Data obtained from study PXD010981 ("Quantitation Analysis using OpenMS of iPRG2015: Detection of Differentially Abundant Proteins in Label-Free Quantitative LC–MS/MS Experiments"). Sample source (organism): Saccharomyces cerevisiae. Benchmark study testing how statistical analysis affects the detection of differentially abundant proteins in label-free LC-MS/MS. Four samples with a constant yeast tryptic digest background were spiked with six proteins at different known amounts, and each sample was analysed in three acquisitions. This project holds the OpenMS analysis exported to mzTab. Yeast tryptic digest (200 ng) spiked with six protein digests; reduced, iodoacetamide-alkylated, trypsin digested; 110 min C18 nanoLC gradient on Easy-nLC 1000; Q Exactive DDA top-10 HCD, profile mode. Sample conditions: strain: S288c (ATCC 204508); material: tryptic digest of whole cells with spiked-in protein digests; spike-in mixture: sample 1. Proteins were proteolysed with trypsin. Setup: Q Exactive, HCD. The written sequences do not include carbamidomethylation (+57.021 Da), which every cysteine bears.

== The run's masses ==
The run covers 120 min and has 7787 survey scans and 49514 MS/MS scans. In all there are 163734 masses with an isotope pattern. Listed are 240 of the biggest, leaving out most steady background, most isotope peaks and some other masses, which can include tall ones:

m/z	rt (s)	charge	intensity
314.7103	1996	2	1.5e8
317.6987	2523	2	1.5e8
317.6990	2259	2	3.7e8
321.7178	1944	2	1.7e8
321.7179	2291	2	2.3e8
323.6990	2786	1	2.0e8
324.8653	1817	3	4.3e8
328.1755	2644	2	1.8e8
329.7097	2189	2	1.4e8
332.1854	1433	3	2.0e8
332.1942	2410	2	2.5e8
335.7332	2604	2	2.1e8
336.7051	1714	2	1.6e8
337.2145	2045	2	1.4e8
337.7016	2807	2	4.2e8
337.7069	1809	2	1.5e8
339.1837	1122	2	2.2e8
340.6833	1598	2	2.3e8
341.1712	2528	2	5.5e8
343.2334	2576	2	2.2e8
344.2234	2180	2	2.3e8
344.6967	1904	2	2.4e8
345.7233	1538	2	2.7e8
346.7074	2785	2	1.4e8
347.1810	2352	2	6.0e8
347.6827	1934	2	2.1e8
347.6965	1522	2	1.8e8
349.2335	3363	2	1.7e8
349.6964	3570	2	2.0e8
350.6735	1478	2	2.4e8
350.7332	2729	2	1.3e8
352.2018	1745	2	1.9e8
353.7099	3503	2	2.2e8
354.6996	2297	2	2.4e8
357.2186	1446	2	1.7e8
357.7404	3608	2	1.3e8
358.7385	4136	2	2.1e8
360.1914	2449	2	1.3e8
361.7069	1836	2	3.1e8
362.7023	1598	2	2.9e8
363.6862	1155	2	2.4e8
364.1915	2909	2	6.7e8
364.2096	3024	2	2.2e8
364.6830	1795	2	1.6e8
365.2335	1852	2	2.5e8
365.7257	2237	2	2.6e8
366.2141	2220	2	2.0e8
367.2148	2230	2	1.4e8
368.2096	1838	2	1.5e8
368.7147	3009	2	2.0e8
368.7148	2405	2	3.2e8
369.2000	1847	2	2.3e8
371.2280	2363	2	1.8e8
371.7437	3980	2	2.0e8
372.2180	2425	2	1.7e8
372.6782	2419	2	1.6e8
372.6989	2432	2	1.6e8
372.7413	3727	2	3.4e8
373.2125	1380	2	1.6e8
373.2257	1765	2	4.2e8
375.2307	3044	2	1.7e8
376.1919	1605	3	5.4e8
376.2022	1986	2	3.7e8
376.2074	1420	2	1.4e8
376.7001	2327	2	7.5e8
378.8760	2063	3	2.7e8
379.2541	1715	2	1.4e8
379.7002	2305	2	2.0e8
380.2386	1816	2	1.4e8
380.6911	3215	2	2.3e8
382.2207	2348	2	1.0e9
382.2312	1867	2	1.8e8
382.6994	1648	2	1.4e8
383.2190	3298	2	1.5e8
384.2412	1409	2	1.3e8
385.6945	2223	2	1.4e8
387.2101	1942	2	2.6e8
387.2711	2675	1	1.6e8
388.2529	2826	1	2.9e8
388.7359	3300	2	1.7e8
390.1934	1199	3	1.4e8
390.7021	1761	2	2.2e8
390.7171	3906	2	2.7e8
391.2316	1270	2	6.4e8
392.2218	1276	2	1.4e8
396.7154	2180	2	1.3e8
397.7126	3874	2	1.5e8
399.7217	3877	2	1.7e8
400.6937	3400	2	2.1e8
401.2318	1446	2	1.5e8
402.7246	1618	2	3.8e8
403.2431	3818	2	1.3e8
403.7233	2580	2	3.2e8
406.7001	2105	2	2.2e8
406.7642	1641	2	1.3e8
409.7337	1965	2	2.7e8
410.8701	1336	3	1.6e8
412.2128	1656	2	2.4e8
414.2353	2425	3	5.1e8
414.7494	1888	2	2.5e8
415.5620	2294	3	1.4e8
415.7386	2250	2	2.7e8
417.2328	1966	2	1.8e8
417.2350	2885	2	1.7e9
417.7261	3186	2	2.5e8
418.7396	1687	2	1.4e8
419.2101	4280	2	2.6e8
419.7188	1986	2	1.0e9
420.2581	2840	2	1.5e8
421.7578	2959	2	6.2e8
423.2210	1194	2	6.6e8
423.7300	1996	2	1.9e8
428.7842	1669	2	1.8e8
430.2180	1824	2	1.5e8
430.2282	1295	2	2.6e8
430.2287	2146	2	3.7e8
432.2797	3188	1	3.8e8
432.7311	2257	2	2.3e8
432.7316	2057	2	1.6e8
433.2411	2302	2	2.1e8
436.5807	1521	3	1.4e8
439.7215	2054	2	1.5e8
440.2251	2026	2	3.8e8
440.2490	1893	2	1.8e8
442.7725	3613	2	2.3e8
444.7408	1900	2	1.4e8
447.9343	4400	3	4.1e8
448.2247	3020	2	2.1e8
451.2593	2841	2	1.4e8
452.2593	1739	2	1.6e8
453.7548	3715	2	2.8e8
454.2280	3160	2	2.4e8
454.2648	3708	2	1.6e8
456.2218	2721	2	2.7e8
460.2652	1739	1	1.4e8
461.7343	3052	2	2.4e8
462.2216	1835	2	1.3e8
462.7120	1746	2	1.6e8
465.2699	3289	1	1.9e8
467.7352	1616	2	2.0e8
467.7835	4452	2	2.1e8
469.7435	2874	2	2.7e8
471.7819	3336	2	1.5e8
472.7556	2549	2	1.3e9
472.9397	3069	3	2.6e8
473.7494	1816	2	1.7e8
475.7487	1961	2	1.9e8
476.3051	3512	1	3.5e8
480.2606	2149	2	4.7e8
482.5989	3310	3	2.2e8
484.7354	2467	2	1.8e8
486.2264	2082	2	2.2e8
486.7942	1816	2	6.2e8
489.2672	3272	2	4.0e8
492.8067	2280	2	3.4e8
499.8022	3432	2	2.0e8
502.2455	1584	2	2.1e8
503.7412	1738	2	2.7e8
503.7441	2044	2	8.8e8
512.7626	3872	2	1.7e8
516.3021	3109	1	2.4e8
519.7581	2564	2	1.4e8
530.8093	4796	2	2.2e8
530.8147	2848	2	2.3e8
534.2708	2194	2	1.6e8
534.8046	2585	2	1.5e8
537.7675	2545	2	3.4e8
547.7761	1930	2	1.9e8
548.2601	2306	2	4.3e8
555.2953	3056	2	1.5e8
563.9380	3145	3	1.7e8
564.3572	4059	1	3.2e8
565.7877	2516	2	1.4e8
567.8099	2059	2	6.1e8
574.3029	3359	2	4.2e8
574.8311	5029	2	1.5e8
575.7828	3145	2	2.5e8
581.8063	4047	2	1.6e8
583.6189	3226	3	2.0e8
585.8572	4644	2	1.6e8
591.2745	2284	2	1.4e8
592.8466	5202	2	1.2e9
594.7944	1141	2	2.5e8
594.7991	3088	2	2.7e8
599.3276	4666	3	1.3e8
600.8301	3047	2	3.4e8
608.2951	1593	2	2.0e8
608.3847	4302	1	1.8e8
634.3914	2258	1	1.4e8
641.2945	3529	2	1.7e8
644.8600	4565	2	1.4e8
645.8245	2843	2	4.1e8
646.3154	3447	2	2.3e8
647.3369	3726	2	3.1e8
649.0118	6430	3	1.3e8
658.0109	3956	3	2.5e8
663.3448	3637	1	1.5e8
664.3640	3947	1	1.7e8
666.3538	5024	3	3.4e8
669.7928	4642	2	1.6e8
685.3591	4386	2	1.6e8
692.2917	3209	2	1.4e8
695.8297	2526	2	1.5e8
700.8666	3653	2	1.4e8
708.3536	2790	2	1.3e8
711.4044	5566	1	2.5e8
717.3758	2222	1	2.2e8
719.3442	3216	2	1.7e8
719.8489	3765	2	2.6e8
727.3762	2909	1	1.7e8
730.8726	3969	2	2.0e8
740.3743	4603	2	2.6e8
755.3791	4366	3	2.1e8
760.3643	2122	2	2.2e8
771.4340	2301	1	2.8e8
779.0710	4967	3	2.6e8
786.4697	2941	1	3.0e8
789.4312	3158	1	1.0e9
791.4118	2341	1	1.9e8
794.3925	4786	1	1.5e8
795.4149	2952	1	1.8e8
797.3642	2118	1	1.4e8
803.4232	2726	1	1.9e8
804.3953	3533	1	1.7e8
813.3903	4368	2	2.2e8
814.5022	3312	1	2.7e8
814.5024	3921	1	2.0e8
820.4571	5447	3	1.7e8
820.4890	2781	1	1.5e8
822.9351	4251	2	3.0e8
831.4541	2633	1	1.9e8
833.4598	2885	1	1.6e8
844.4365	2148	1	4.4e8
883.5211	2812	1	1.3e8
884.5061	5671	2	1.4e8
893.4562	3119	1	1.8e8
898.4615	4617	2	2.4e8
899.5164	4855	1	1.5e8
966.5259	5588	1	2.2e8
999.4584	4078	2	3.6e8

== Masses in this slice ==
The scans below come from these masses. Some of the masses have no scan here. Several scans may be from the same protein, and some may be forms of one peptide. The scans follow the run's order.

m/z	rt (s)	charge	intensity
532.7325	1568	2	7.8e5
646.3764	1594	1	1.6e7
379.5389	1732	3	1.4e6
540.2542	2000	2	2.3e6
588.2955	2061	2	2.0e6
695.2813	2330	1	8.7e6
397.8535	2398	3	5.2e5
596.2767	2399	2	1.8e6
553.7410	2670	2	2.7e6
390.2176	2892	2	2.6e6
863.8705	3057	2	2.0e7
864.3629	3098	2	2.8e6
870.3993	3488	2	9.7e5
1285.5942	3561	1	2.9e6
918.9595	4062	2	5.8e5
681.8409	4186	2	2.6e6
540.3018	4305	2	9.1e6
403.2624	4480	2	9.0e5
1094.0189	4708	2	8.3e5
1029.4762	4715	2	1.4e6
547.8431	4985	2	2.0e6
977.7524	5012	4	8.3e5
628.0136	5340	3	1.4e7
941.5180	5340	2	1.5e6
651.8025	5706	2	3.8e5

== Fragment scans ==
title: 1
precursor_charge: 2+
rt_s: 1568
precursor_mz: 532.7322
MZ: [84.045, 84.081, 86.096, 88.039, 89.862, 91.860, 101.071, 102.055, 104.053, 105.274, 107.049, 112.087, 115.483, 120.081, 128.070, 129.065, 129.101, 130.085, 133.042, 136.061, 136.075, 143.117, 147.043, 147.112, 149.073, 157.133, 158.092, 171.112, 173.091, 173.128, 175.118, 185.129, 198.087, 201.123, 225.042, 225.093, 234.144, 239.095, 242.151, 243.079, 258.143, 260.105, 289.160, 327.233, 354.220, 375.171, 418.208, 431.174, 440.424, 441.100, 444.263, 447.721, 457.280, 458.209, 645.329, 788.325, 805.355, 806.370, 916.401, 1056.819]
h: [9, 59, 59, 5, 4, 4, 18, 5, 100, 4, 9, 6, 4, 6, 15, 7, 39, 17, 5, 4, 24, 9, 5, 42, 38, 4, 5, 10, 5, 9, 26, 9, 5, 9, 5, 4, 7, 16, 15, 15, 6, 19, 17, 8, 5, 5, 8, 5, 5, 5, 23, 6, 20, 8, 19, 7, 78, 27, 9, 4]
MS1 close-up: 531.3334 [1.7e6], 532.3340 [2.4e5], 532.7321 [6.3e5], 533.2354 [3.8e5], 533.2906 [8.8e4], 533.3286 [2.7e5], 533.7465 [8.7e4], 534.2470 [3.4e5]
Marked peaks: y1+ +R at 175.118 | y2+ +N at 289.160 | y3+ +E at 418.208 | y5+ +NL at 645.329 | y6+ +C at 805.355 | b2+ +MQ at 260.105 | y1-NH3+ at 158.092 | y6-NH3+ at 788.325 | y7-NH3+ at 916.401 | y7-H2O++ at 458.209 | b2-NH3+ at 243.079 | imm E-H2O at 84.045 | imm L/I at 86.096 | imm Q at 101.071 | imm E at 102.055 | imm M at 104.053 | imm R-NH3 at 112.087 | imm C(cam) at 133.042
Rank 1: MQCNLENR 99%

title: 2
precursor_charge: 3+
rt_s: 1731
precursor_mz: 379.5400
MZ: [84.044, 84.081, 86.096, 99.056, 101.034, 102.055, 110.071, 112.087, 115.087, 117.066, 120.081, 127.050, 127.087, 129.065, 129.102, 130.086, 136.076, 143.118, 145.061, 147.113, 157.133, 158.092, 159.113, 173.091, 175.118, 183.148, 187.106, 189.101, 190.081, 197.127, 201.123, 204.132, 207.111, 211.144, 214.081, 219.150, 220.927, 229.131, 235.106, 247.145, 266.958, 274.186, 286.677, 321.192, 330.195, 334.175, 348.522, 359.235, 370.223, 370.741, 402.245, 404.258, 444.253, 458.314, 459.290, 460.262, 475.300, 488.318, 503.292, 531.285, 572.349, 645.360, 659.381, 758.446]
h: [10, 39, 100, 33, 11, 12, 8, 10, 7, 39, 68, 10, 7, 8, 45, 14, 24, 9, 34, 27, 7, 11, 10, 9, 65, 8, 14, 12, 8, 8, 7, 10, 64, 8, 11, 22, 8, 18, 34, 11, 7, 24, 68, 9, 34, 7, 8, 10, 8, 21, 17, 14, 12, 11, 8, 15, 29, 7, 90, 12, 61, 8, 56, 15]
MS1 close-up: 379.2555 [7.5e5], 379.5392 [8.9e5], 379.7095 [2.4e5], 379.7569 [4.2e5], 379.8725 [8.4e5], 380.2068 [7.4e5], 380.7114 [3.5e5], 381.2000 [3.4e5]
Marked peaks: y1+ +K at 147.113 | y3+ +TR at 404.258 | y4+ +A at 475.300 | y5+ +P at 572.349 | y5++ at 286.677 | y6+ +S at 659.381 | y6++ at 330.195 | y7+ +V at 758.446 | b2+ +GS at 145.061 | y1-H2O+ at 129.102 | y1-NH3+ at 130.086 | y6-H2O++ at 321.192 | y8-H2O++ at 444.253 | y10-H2O++ at 531.285 | b2-H2O+ at 127.050 | b3-H2O+ at 214.081 | a2+ at 117.066 | SFV internal at 334.175 | imm K-NH3 at 84.081 | imm R-NH3 at 112.087 | imm F at 120.081
Rank 1: GSSFVSPATRK 99%

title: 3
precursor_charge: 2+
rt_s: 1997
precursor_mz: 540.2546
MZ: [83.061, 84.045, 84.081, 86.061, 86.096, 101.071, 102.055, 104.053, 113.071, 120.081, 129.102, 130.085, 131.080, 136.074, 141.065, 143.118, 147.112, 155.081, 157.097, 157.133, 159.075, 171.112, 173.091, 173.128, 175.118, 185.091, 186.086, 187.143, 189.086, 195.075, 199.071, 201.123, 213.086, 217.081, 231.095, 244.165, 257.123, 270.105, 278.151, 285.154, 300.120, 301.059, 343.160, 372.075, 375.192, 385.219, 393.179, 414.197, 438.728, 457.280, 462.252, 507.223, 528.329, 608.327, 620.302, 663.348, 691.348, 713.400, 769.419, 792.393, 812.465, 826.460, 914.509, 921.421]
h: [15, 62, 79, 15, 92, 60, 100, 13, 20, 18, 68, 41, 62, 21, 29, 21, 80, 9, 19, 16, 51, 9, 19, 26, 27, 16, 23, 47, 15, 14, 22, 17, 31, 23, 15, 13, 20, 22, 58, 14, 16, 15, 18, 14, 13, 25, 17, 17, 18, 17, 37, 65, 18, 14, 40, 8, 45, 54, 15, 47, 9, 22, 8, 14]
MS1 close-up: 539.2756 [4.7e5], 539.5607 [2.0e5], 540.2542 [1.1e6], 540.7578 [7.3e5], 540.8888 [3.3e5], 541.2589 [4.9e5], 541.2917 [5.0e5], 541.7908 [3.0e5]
Marked peaks: y1+ +K at 147.112 | y2+ +M at 278.151 | y3+ +D at 393.179 | y4+ +N at 507.223 | y5+ +I at 620.302 | y6+ +A at 691.348 | y7+ +T at 792.393 | y8+ +E at 921.421 | b2+ +AS at 159.075 | y1-H2O+ at 129.102 | y1-NH3+ at 130.085 | b2-H2O+ at 141.065 | b3-H2O+ at 270.105 | a2+ at 131.080 | IND internal at 343.160 | AIND internal at 414.197 | imm E-H2O at 84.045 | imm K-NH3 at 84.081 | imm L/I at 86.096 | imm E at 102.055 | imm M at 104.053
Rank 1: ASETAINDMK 99%

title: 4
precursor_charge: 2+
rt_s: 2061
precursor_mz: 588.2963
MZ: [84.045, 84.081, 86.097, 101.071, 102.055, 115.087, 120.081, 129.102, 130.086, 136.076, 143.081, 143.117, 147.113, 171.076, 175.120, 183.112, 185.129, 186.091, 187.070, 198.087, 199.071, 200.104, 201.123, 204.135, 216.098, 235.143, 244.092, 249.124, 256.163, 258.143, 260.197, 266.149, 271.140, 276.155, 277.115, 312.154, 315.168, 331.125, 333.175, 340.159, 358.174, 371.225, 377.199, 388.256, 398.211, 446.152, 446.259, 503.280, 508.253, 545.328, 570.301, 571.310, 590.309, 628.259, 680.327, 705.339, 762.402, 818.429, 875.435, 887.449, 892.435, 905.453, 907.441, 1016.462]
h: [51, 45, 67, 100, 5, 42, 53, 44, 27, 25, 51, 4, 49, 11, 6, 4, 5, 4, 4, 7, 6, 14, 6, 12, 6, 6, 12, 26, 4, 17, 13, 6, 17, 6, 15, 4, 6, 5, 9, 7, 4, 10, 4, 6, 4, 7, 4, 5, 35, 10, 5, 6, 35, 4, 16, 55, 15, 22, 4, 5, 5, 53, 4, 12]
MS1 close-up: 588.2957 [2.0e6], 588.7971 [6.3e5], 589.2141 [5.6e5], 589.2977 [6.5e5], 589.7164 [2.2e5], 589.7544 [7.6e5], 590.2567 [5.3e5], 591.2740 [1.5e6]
Marked peaks: y1+ +K at 147.113 | y2+ +I at 260.197 | y3+ +Q at 388.256 | y4+ +D at 503.280 | y5+ +S at 590.309 | y6+ +D at 705.339 | y7+ +L at 818.429 | y8+ +S at 905.453 | b2+ +AA at 143.081 | b3+ +Q at 271.140 | b4+ +S at 358.174 | y1-H2O+ at 129.102 | y1-NH3+ at 130.086 | y3-NH3+ at 371.225 | y8-H2O+ at 887.449 | y9-H2O++ at 508.253 | b4-H2O+ at 340.159 | a2+ at 115.087 | SL-H2O internal at 183.112 | QS-H2O internal at 198.087 | AQ internal at 200.104 | SL internal at 201.123 | QS internal at 216.098 | DQ internal at 244.092 | SDQ internal at 331.125 | DSDQ internal at 446.152 | imm Q-NH3 at 84.045 | imm K-NH3 at 84.081 | imm L/I at 86.097 | imm Q at 101.071
Rank 1: AAQSLDSDQIK 99%

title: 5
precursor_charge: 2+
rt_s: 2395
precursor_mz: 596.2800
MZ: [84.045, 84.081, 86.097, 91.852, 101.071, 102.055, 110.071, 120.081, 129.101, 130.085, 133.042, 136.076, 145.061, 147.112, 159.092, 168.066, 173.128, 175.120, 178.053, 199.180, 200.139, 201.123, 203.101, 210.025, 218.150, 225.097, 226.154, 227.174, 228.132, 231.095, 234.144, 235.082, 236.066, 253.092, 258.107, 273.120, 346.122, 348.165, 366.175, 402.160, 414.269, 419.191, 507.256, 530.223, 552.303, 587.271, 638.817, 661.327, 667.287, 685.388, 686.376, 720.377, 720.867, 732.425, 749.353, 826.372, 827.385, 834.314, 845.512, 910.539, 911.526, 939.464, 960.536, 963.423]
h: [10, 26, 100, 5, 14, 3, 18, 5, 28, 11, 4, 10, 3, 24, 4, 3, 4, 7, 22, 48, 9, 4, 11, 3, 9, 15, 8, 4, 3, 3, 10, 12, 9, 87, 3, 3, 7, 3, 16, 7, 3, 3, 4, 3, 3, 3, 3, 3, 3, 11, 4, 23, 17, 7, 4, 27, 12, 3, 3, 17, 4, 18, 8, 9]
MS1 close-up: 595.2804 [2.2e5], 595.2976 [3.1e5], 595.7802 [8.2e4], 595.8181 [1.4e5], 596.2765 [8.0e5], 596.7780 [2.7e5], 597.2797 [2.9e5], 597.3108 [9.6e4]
Marked peaks: y1+ +K at 147.112 | y2+ +S at 234.144 | y4+ +CL at 507.256 | y7+ +STM at 826.372 | y8+ +I at 939.464 | b2+ +DH at 253.092 | b3+ +I at 366.175 | y1-H2O+ at 129.101 | y1-NH3+ at 130.085 | b2-H2O+ at 235.082 | b3-H2O+ at 348.165 | b6-H2O+ at 667.287 | a2+ at 225.097 | precursor-H2O++ at 587.271 | IS-CO internal at 173.128 | IS internal at 201.123 | imm K-NH3 at 84.081 | imm L/I at 86.097 | imm H at 110.071 | imm C(cam) at 133.042
Rank 1: DHISTMCLSK 99%

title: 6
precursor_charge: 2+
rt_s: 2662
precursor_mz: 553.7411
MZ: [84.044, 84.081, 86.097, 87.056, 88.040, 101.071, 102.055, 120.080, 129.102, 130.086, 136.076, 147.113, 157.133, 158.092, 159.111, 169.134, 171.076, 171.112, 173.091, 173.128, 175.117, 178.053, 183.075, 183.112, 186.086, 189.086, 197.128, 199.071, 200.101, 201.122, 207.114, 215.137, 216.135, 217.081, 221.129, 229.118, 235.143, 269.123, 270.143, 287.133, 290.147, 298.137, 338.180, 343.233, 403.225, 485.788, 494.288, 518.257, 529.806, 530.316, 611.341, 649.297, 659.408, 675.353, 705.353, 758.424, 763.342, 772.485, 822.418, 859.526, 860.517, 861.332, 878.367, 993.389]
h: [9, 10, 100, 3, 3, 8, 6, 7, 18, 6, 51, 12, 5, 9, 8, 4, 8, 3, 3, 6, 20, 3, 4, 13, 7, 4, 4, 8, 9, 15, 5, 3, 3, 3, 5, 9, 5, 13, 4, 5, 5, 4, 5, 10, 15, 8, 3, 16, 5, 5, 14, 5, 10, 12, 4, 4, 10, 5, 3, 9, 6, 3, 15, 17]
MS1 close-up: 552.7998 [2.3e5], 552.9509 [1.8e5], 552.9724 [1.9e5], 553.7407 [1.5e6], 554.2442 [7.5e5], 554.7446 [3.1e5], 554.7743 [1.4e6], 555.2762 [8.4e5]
Marked peaks: y1+ +R at 175.117 | y2+ +D at 290.147 | y3+ +L at 403.225 | y4+ +D at 518.257 | y5+ +M at 649.297 | y6+ +N at 763.342 | y7+ +D at 878.367 | y8+ +D at 993.389 | b2+ +ID at 229.118 | y1-NH3+ at 158.092 | y7-NH3+ at 861.332 | a2+ at 201.122 | imm L/I at 86.097 | imm N at 87.056 | imm D at 88.040
Rank 1: IDDNMDLDR 99%

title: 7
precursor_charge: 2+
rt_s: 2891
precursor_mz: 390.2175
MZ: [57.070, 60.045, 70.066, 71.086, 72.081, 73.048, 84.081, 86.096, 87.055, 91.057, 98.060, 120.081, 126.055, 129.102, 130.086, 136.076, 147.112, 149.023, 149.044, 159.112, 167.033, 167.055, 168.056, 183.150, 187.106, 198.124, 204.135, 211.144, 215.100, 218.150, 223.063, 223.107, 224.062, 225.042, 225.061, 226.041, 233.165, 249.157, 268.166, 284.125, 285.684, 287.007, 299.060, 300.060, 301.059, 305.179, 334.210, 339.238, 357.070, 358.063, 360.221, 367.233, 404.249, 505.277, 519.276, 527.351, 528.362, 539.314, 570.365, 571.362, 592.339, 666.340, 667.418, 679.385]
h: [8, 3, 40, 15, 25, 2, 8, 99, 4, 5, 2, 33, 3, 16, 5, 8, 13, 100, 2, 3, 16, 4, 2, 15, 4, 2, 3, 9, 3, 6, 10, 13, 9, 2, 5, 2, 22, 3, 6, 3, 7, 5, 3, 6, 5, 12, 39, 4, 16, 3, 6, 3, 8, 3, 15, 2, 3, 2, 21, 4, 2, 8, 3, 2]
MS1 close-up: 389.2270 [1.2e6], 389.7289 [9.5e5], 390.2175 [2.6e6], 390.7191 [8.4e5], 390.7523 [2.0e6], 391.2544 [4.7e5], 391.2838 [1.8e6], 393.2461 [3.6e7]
Marked peaks: y1+ +K at 147.112 | y2+ +A at 218.150 | y3+ +S at 305.179 | y4+ +V at 404.249 | y5+ +D at 519.276 | y6+ +F at 666.340 | y1-H2O+ at 129.102 | y1-NH3+ at 130.086 | a2+ at 233.165 | imm S at 60.045 | imm V at 72.081 | imm K-NH3 at 84.081 | imm L/I at 86.096 | imm F at 120.081
Rank 1: LFDVSAK 99%

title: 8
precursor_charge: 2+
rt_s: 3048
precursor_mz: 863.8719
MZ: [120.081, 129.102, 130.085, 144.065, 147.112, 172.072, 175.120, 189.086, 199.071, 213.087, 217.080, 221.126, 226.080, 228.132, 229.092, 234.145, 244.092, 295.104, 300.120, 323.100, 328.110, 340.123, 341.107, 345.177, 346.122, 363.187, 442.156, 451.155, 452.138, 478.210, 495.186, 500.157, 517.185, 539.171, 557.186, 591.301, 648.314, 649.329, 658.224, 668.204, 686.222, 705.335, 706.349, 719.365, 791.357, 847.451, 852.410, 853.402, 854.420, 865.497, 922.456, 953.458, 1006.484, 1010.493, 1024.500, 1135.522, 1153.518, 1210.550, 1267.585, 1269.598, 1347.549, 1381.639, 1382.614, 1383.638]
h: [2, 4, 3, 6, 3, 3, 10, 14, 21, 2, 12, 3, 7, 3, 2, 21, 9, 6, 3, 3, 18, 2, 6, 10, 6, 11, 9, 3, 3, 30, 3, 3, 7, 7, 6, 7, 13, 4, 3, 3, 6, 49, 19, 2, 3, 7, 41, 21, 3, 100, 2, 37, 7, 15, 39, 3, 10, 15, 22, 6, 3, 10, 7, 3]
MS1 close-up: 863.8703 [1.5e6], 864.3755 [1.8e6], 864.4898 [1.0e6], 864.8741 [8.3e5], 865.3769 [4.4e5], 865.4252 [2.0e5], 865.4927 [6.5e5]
Marked peaks: y1+ +K at 147.112 | y2+ +S at 234.145 | y3+ +E at 363.187 | y4+ +D at 478.210 | y5+ +I at 591.301 | y6+ +G at 648.314 | y7+ +G at 705.335 | y8+ +F at 852.410 | y9+ +T at 953.458 | y10+ +A at 1024.500 | y11+ +E at 1153.518 | y12+ +G at 1210.550 | y13+ +G at 1267.585 | y14+ +N at 1381.639 | b2+ +DT at 217.080 | b3+ +E at 346.122 | b5+ +NG at 517.185 | y1-H2O+ at 129.102 | y1-NH3+ at 130.085 | y3-H2O+ at 345.177 | y10-H2O+ at 1006.484 | y11-H2O+ at 1135.522 | b2-H2O+ at 199.071 | b3-H2O+ at 328.110 | b4-H2O+ at 442.156 | b5-NH3+ at 500.157 | b6-NH3+ at 557.186 | b7-NH3+ at 686.222 | b14-NH3+ at 1347.549 | a2+ at 189.086 | NG internal at 172.072 | EN-H2O internal at 226.080 | GGI internal at 228.132 | NGG internal at 229.092 | EN internal at 244.092 | imm F at 120.081
Rank 1: DTENGGEATFGGIDESK 99%

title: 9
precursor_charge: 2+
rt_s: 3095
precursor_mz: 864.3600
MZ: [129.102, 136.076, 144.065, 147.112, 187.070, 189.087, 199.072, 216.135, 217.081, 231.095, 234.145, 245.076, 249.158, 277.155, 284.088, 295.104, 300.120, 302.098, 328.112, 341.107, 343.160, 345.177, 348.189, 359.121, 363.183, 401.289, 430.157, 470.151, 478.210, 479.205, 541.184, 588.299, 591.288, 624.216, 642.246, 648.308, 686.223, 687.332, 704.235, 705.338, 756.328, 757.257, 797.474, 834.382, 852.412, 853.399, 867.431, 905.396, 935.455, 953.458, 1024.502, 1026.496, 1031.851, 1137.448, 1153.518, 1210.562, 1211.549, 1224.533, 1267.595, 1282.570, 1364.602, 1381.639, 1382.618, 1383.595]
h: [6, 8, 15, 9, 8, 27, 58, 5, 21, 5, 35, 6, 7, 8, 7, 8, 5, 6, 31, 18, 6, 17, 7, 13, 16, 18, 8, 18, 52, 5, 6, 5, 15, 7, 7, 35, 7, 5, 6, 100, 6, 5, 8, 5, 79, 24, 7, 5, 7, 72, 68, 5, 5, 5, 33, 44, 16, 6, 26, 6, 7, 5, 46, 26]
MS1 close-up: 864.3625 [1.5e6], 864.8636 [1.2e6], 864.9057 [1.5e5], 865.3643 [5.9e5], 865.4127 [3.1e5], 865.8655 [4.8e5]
Relative to scan 8, the neutral mass is about 0.98 Da heavier. Recurring here: scan 8's y6+, y7+, y8+, y9+, y10+, y11+, y12+ and y13+. Shifted by that mass: scan 8's y14+ to 1382.618.
Marked peaks: y1+ +K at 147.112 | y2+ +S at 234.145 | y3+ +E at 363.183 | y4+ +D at 478.210 | y5+ +I at 591.288 | y6+ +G at 648.308 | y7+ +G at 705.338 | y8+ +F at 852.412 | y9+ +T at 953.458 | y10+ +A at 1024.502 | y11+ +E at 1153.518 | y12+ +G at 1210.562 | y13+ +G at 1267.595 | y14+ +N[Deamidated] at 1382.618 | y15++ +E at 756.328 | b2+ +DT at 217.081 | b7+ at 704.235 | b12+ at 1137.448 | y1-H2O+ at 129.102 | y2-H2O+ at 216.135 | y3-H2O+ at 345.177 | y7-H2O+ at 687.332 | y9-H2O+ at 935.455 | y14-H2O+ at 1364.602 | b2-H2O+ at 199.072 | b3-H2O+ at 328.112 | b7-H2O+ at 686.223 | b8-H2O+ at 757.257 | a2+ at 189.087 | GE internal at 187.070 | TE internal at 231.095 | EN[Deamidated] internal at 245.076 | EN[Deamidated]G-H2O internal at 284.088 | EN[Deamidated]G internal at 302.098 | GGID internal at 343.160 | EN[Deamidated]GG internal at 359.121
Rank 1: DTEN[Deamidated]GGEATFGGIDESK 99%

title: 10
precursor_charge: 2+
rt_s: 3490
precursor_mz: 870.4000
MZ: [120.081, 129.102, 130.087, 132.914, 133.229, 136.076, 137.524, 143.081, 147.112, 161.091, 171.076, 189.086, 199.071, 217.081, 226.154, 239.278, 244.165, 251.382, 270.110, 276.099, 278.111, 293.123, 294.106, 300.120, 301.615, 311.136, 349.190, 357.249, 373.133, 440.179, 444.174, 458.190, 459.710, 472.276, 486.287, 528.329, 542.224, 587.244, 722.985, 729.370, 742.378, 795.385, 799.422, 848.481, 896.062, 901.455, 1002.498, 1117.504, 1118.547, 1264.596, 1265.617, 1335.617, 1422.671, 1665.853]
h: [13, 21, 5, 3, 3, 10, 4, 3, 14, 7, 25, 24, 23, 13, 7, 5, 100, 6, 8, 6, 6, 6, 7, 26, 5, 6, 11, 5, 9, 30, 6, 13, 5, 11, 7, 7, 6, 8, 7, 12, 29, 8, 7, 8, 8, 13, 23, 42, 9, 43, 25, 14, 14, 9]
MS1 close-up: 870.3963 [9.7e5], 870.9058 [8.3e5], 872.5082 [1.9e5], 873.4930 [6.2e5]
Marked peaks: y1+ +K at 147.112 | y2+ +P at 244.165 | y3+ +I at 357.249 | y4+ +E at 486.287 | y6+ +NE at 729.370 | y8+ +TA at 901.455 | y9+ +T at 1002.498 | y11+ +FD at 1264.596 | y12+ +A at 1335.617 | y13+ +S at 1422.671 | b2+ +TS at 189.086 | y1-H2O+ at 129.102 | y1-NH3+ at 130.087 | y2-H2O+ at 226.154 | b2-H2O+ at 171.076 | b3-H2O+ at 300.120 | b5-H2O+ at 458.190 | a2+ at 161.091 | SE-H2O internal at 199.071 | SE internal at 217.081 | NEE internal at 373.133 | imm F at 120.081
Rank 1: TSESAFDTTANEEIPK 99%

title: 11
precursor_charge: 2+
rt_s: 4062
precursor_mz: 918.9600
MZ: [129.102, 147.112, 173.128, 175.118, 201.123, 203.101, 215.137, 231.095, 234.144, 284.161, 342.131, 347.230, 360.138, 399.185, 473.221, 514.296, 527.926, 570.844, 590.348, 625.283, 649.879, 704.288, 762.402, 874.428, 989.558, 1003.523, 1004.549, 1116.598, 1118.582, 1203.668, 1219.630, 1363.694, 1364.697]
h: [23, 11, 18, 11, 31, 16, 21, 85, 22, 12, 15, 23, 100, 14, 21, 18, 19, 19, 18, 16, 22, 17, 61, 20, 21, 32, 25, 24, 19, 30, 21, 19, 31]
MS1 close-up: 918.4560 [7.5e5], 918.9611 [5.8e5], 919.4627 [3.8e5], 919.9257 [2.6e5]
Marked peaks: y1+ +K at 147.112 | y2+ +S at 234.144 | y3+ +I at 347.230 | y5+ +KD at 590.348 | y7+ +GD at 762.402 | y9+ +LQ at 1003.523 | y11+ +SI at 1203.668 | y12+ +C at 1363.694 | b2+ +TE at 231.095 | b3+ +E at 360.138 | b4+ +I at 473.221 | y1-H2O+ at 129.102 | b3-H2O+ at 342.131 | a2+ at 203.101 | SI-CO internal at 173.128 | SI internal at 201.123 | y12+ 13C at 1364.697
Rank 1: TEEICSILQGDKDISK via the M+1 peak 99%

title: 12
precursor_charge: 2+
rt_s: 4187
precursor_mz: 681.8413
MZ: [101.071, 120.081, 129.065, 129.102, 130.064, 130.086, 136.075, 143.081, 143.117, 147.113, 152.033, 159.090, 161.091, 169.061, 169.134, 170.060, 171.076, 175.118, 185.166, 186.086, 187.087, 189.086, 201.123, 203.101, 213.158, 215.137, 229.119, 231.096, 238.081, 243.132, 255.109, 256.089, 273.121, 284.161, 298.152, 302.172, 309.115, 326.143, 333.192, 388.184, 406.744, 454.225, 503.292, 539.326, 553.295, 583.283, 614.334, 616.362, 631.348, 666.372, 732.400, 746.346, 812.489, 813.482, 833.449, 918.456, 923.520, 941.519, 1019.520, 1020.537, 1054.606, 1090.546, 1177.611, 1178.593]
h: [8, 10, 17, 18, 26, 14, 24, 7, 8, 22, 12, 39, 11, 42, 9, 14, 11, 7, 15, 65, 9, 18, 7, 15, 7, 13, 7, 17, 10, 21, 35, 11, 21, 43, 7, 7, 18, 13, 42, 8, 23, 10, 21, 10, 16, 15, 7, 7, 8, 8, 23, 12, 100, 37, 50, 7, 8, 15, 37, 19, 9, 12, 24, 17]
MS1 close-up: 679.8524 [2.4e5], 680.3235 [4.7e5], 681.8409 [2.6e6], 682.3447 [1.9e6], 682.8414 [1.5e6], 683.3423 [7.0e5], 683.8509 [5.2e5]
Marked peaks: y1+ +K at 147.113 | y2+ +W at 333.192 | y4+ +GI at 503.292 | y5+ +Q at 631.348 | y6+ +T at 732.400 | y7+ +T at 833.449 | y8+ +W at 1019.520 | y9+ +A at 1090.546 | y10+ +S at 1177.611 | b2+ +GQ at 186.086 | b3+ +S at 273.121 | y1-H2O+ at 129.102 | y1-NH3+ at 130.086 | y5-NH3+ at 614.334 | b2-NH3+ at 169.061 | b3-H2O+ at 255.109 | b3-NH3+ at 256.089 | b4-H2O+ at 326.143 | TT internal at 203.101 | TTQG internal at 388.184 | imm Q at 101.071 | imm W at 159.090
Rank 1: GQSAWTTQGIWK 99%

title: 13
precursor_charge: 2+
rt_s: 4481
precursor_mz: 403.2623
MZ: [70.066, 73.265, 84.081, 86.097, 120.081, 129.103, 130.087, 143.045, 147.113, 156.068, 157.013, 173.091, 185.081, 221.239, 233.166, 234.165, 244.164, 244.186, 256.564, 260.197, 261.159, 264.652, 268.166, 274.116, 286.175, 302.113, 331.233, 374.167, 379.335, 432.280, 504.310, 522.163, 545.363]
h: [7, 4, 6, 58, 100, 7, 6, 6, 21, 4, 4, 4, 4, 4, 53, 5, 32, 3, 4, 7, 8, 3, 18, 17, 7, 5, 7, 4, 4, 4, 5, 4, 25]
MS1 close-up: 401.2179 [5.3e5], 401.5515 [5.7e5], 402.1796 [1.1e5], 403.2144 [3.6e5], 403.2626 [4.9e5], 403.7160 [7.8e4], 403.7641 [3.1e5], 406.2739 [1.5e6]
Marked peaks: y1+ +K at 147.113 | y2+ +L at 260.197 | y3+ +A at 331.233 | y4+ +T at 432.280 | y5+ +L at 545.363 | b2+ +FL at 261.159 | y1-H2O+ at 129.103 | y1-NH3+ at 130.087 | a2+ at 233.166 | TA internal at 173.091 | LTA-H2O internal at 268.166 | LTA internal at 286.175 | imm K-NH3 at 84.081 | imm L/I at 86.097 | imm F at 120.081
Rank 1: FLLTALK 99%

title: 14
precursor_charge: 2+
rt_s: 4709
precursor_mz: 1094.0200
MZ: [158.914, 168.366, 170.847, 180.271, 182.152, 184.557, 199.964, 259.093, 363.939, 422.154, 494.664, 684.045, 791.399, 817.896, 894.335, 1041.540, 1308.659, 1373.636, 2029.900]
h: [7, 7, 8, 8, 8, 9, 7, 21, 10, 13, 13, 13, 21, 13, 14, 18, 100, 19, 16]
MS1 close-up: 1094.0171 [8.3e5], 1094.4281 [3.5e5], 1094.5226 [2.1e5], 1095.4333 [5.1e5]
Marked peaks: no assignments
Rank 1: unknown

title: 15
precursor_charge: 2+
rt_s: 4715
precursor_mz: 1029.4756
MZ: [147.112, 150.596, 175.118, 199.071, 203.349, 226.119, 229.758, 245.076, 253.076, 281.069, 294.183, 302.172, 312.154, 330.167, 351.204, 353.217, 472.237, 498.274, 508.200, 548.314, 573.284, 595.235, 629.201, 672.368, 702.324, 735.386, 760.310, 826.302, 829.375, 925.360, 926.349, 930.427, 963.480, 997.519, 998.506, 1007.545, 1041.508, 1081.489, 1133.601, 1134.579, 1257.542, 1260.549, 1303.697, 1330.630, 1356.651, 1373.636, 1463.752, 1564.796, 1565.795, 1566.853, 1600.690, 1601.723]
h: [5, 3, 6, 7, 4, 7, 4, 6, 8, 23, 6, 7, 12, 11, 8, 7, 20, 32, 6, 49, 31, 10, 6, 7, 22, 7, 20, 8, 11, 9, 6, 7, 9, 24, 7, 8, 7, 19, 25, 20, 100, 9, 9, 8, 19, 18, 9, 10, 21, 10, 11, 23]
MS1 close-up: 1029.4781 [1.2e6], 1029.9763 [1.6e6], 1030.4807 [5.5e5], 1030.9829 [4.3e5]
Marked peaks: y1+ +K at 147.112 | y2+ +F at 294.183 | y3+ +G at 351.204 | y4+ +F at 498.274 | y7+ +SED at 829.375 | y8+ +T at 930.427 | y11+ +PTE at 1257.542 | y12+ +V at 1356.651 | y14+ +DE at 1600.690 | b3+ +[Acetyl]-SSL at 330.167 | b5+ +KD at 573.284 | b6+ +E at 702.324 | b2-H2O+ at 199.071 | b3-H2O+ at 312.154 | a3+ at 302.172
Rank 1: [Acetyl]-SSLKDEVPTETSEDFGFK 99%

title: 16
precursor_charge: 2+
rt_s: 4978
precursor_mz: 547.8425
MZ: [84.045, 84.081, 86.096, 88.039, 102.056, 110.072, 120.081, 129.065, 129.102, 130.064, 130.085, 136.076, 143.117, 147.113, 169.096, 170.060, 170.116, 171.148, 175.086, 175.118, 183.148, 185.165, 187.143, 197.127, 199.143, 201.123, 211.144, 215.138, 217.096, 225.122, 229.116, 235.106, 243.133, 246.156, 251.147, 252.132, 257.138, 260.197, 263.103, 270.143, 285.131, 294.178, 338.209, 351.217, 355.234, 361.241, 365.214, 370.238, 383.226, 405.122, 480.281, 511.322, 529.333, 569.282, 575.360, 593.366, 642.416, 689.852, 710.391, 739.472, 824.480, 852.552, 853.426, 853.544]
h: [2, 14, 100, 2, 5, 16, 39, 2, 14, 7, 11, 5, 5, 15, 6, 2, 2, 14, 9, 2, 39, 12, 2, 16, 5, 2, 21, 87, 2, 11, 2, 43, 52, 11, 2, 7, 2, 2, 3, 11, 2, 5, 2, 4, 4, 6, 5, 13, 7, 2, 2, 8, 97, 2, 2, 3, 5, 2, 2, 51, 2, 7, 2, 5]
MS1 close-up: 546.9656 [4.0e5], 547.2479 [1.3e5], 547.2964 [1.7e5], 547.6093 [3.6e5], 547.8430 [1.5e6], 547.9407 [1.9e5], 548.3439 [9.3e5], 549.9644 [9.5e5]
Marked peaks: y1+ +K at 147.113 | y2+ +L at 260.197 | y3+ +T at 361.241 | y5+ +PA at 529.333 | y6+ +I at 642.416 | y7+ +P at 739.472 | y7++ at 370.238 | y8+ +L at 852.552 | b2+ +EI at 243.133 | y1-H2O+ at 129.102 | y1-NH3+ at 130.085 | y5-H2O+ at 511.322 | b2-H2O+ at 225.122 | b3-H2O+ at 338.209 | a1+ at 102.056 | a2+ at 215.138 | PA internal at 169.096 | LP-CO internal at 183.148 | LP internal at 211.144 | PAT-H2O internal at 252.132 | PAT internal at 270.143 | IPAT internal at 383.226 | PIPAT internal at 480.281 | PIPATL internal at 593.366 | imm E-H2O at 84.045 | imm K-NH3 at 84.081 | imm L/I at 86.096
Rank 1: EILPIPATLK 99%

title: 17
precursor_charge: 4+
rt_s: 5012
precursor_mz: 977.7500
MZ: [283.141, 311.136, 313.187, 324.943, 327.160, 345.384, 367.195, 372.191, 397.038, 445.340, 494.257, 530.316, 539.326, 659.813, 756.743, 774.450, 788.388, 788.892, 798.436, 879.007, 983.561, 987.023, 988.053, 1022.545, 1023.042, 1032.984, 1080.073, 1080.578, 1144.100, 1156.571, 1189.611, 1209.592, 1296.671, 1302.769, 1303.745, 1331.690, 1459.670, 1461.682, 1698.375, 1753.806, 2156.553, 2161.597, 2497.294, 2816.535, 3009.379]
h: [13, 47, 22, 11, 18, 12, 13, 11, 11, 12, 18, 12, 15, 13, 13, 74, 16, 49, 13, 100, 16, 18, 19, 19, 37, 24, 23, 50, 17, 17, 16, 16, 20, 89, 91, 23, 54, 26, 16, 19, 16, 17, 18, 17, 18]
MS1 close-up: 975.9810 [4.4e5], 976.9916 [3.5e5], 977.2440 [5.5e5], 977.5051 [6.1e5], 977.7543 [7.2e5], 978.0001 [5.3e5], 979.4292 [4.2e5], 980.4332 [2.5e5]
Marked peaks: y8+ at 774.450 | y13+ at 1302.769 | y16+++ +SAK at 530.316 | y18++ +PA at 879.007 | y21++ +ATD at 1022.545 | y22++ +D at 1080.073 | y23++ +Q at 1144.100 | GAIA internal at 313.187 | y21++ 13C at 1023.042 | y22++ 13C at 1080.578
Rank 1: IDLPSVSSTSTGVASSEQDATDPASAKPVFGKPAFGAIAK via the M+3 peak 60%

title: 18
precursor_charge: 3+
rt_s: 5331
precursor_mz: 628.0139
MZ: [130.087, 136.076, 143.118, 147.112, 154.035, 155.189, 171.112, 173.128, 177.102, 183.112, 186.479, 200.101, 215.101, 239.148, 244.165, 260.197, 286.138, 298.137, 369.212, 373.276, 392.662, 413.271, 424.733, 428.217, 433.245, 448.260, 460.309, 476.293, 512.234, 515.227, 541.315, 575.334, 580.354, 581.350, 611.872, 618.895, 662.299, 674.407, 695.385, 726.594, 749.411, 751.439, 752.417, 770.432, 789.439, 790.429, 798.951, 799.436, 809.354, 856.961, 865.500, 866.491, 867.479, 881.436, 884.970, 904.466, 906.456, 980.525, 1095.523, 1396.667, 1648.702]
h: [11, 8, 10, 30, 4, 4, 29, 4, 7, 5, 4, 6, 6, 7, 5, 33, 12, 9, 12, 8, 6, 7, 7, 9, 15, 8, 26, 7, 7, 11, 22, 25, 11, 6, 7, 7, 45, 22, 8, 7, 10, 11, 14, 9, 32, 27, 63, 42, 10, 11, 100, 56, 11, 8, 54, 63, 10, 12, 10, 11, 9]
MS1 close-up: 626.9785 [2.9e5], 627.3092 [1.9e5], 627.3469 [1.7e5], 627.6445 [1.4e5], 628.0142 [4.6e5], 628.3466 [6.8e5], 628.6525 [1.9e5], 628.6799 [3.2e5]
Marked peaks: y1+ +K at 147.112 | y2+ +I at 260.197 | y3+ +I at 373.276 | y4+ +S at 460.309 | y5+ +D at 575.334 | y6+ +V at 674.407 | y7+ +D at 789.439 | y8+ +D at 904.466 | y13++ at 749.411 | y14++ +V at 798.951 | y16++ +GD at 884.970 | b2+ +LG at 171.112 | b3+ +D at 286.138 | b5+ +VR at 541.315 | b7+ +PL at 751.439 | b8+ +N at 865.500 | b8++ at 433.245 | y1-NH3+ at 130.087 | y14-NH3++ at 790.429 | b8-NH3++ at 424.733 | a2+ at 143.118 | DV internal at 215.101
Rank 1: LGDVRPLNIDDVDSIIK 99%

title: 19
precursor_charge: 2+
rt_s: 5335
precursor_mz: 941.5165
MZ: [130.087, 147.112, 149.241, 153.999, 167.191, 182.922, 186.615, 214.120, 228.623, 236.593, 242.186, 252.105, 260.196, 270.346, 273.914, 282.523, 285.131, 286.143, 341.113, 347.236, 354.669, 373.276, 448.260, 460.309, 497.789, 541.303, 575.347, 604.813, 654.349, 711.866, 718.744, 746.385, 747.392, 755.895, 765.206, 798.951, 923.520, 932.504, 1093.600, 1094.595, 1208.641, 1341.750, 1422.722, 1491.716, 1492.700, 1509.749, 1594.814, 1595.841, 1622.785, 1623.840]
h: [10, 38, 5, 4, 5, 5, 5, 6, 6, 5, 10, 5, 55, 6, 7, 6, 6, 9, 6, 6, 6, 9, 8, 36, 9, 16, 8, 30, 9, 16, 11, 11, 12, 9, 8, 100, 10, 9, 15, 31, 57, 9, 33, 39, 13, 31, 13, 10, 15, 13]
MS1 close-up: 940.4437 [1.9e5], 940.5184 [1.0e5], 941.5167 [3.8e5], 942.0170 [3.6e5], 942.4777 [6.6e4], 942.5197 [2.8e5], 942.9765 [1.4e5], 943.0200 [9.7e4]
Same neutral mass as scan 18, at another charge and at about the same time. Shared peaks include that scan's b3+, b5+, y1+, y2+, y3+, y4+, y5+ and y14++.
Marked peaks: y1+ +K at 147.112 | y2+ +I at 260.196 | y3+ +I at 373.276 | y4+ +S at 460.309 | y5+ +D at 575.347 | y12+ at 1341.750 | y14++ +VR at 798.951 | b3+ +LGD at 286.143 | b5+ +VR at 541.303 | b10+ at 1093.600 | b11+ +D at 1208.641 | b11++ at 604.813 | b12++ +V at 654.349 | b13+ +D at 1422.722 | b13++ at 711.866 | b14+ +S at 1509.749 | y1-NH3+ at 130.087 | y2-H2O+ at 242.186 | b14-H2O+ at 1491.716 | b14-NH3+ at 1492.700 | b14-H2O++ at 746.385 | precursor-H2O++ at 932.504
Rank 1: LGDVRPLNIDDVDSIIK 99%

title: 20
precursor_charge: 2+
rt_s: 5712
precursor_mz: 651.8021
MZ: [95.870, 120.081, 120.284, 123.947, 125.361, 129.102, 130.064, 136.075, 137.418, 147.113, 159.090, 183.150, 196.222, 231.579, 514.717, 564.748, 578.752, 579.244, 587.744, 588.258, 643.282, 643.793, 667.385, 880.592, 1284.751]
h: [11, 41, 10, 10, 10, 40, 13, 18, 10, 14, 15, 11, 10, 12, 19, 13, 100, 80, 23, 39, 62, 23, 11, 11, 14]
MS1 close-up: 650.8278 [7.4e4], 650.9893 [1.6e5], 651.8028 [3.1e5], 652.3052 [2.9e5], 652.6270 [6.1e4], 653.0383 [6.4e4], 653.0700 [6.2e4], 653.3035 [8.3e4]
Marked peaks: no assignments
Rank 1: no peptide assigned

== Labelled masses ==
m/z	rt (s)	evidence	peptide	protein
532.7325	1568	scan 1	MQCNLENR	MHP1
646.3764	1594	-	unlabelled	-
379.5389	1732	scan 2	GSSFVSPATRK	AIM17
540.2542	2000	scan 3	ASETAINDMK	YNL035C
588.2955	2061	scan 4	AAQSLDSDQIK	MHP1
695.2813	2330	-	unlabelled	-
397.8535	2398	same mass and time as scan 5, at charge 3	DHISTMCLSK	GCD6
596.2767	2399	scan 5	DHISTMCLSK	GCD6
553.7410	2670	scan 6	IDDNMDLDR	GCD6
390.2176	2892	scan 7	LFDVSAK	NUP159
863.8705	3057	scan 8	DTENGGEATFGGIDESK	PEP4
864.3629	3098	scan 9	DTEN[Deamidated]GGEATFGGIDESK	PEP4
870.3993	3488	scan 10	TSESAFDTTANEEIPK	NUP159
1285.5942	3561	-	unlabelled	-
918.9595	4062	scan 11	TEEICSILQGDKDISK via the M+1 peak	DOS2
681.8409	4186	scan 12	GQSAWTTQGIWK	MPM1
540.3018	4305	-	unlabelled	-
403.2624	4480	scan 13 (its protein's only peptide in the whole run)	FLLTALK	IMO32 (rests on one peptide)
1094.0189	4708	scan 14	unlabelled	-
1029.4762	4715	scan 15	[Acetyl]-SSLKDEVPTETSEDFGFK	NUP159
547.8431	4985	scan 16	EILPIPATLK	MHP1
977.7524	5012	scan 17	IDLPSVSSTSTGVASSEQDATDPASAKPVFGKPAFGAIAK via the M+3 peak (uncertain)	NUP159, if the peptide is right
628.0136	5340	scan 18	LGDVRPLNIDDVDSIIK	LYS21
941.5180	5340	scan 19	LGDVRPLNIDDVDSIIK	LYS21
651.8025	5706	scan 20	unlabelled	-

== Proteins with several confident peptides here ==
- Scans 1, 4 and 16: 3 peptides of MAP-homologous protein 1 (MHP1, P43638). These scans cover residues 650-659, 782-789 and 1268-1278 of its 1398 residues.
- Scans 5 and 6: 2 peptides of Translation initiation factor eIF2B subunit epsilon (GCD6, P32501). These scans cover residues 161-170 and 420-428 of its 712 residues.
- Scans 7, 10 and 15: 3 peptides of Nucleoporin NUP159 (NUP159, P40477). These scans cover residues 2-19, 948-963 and 1349-1355 of its 1460 residues. Scan 17 may belong here too.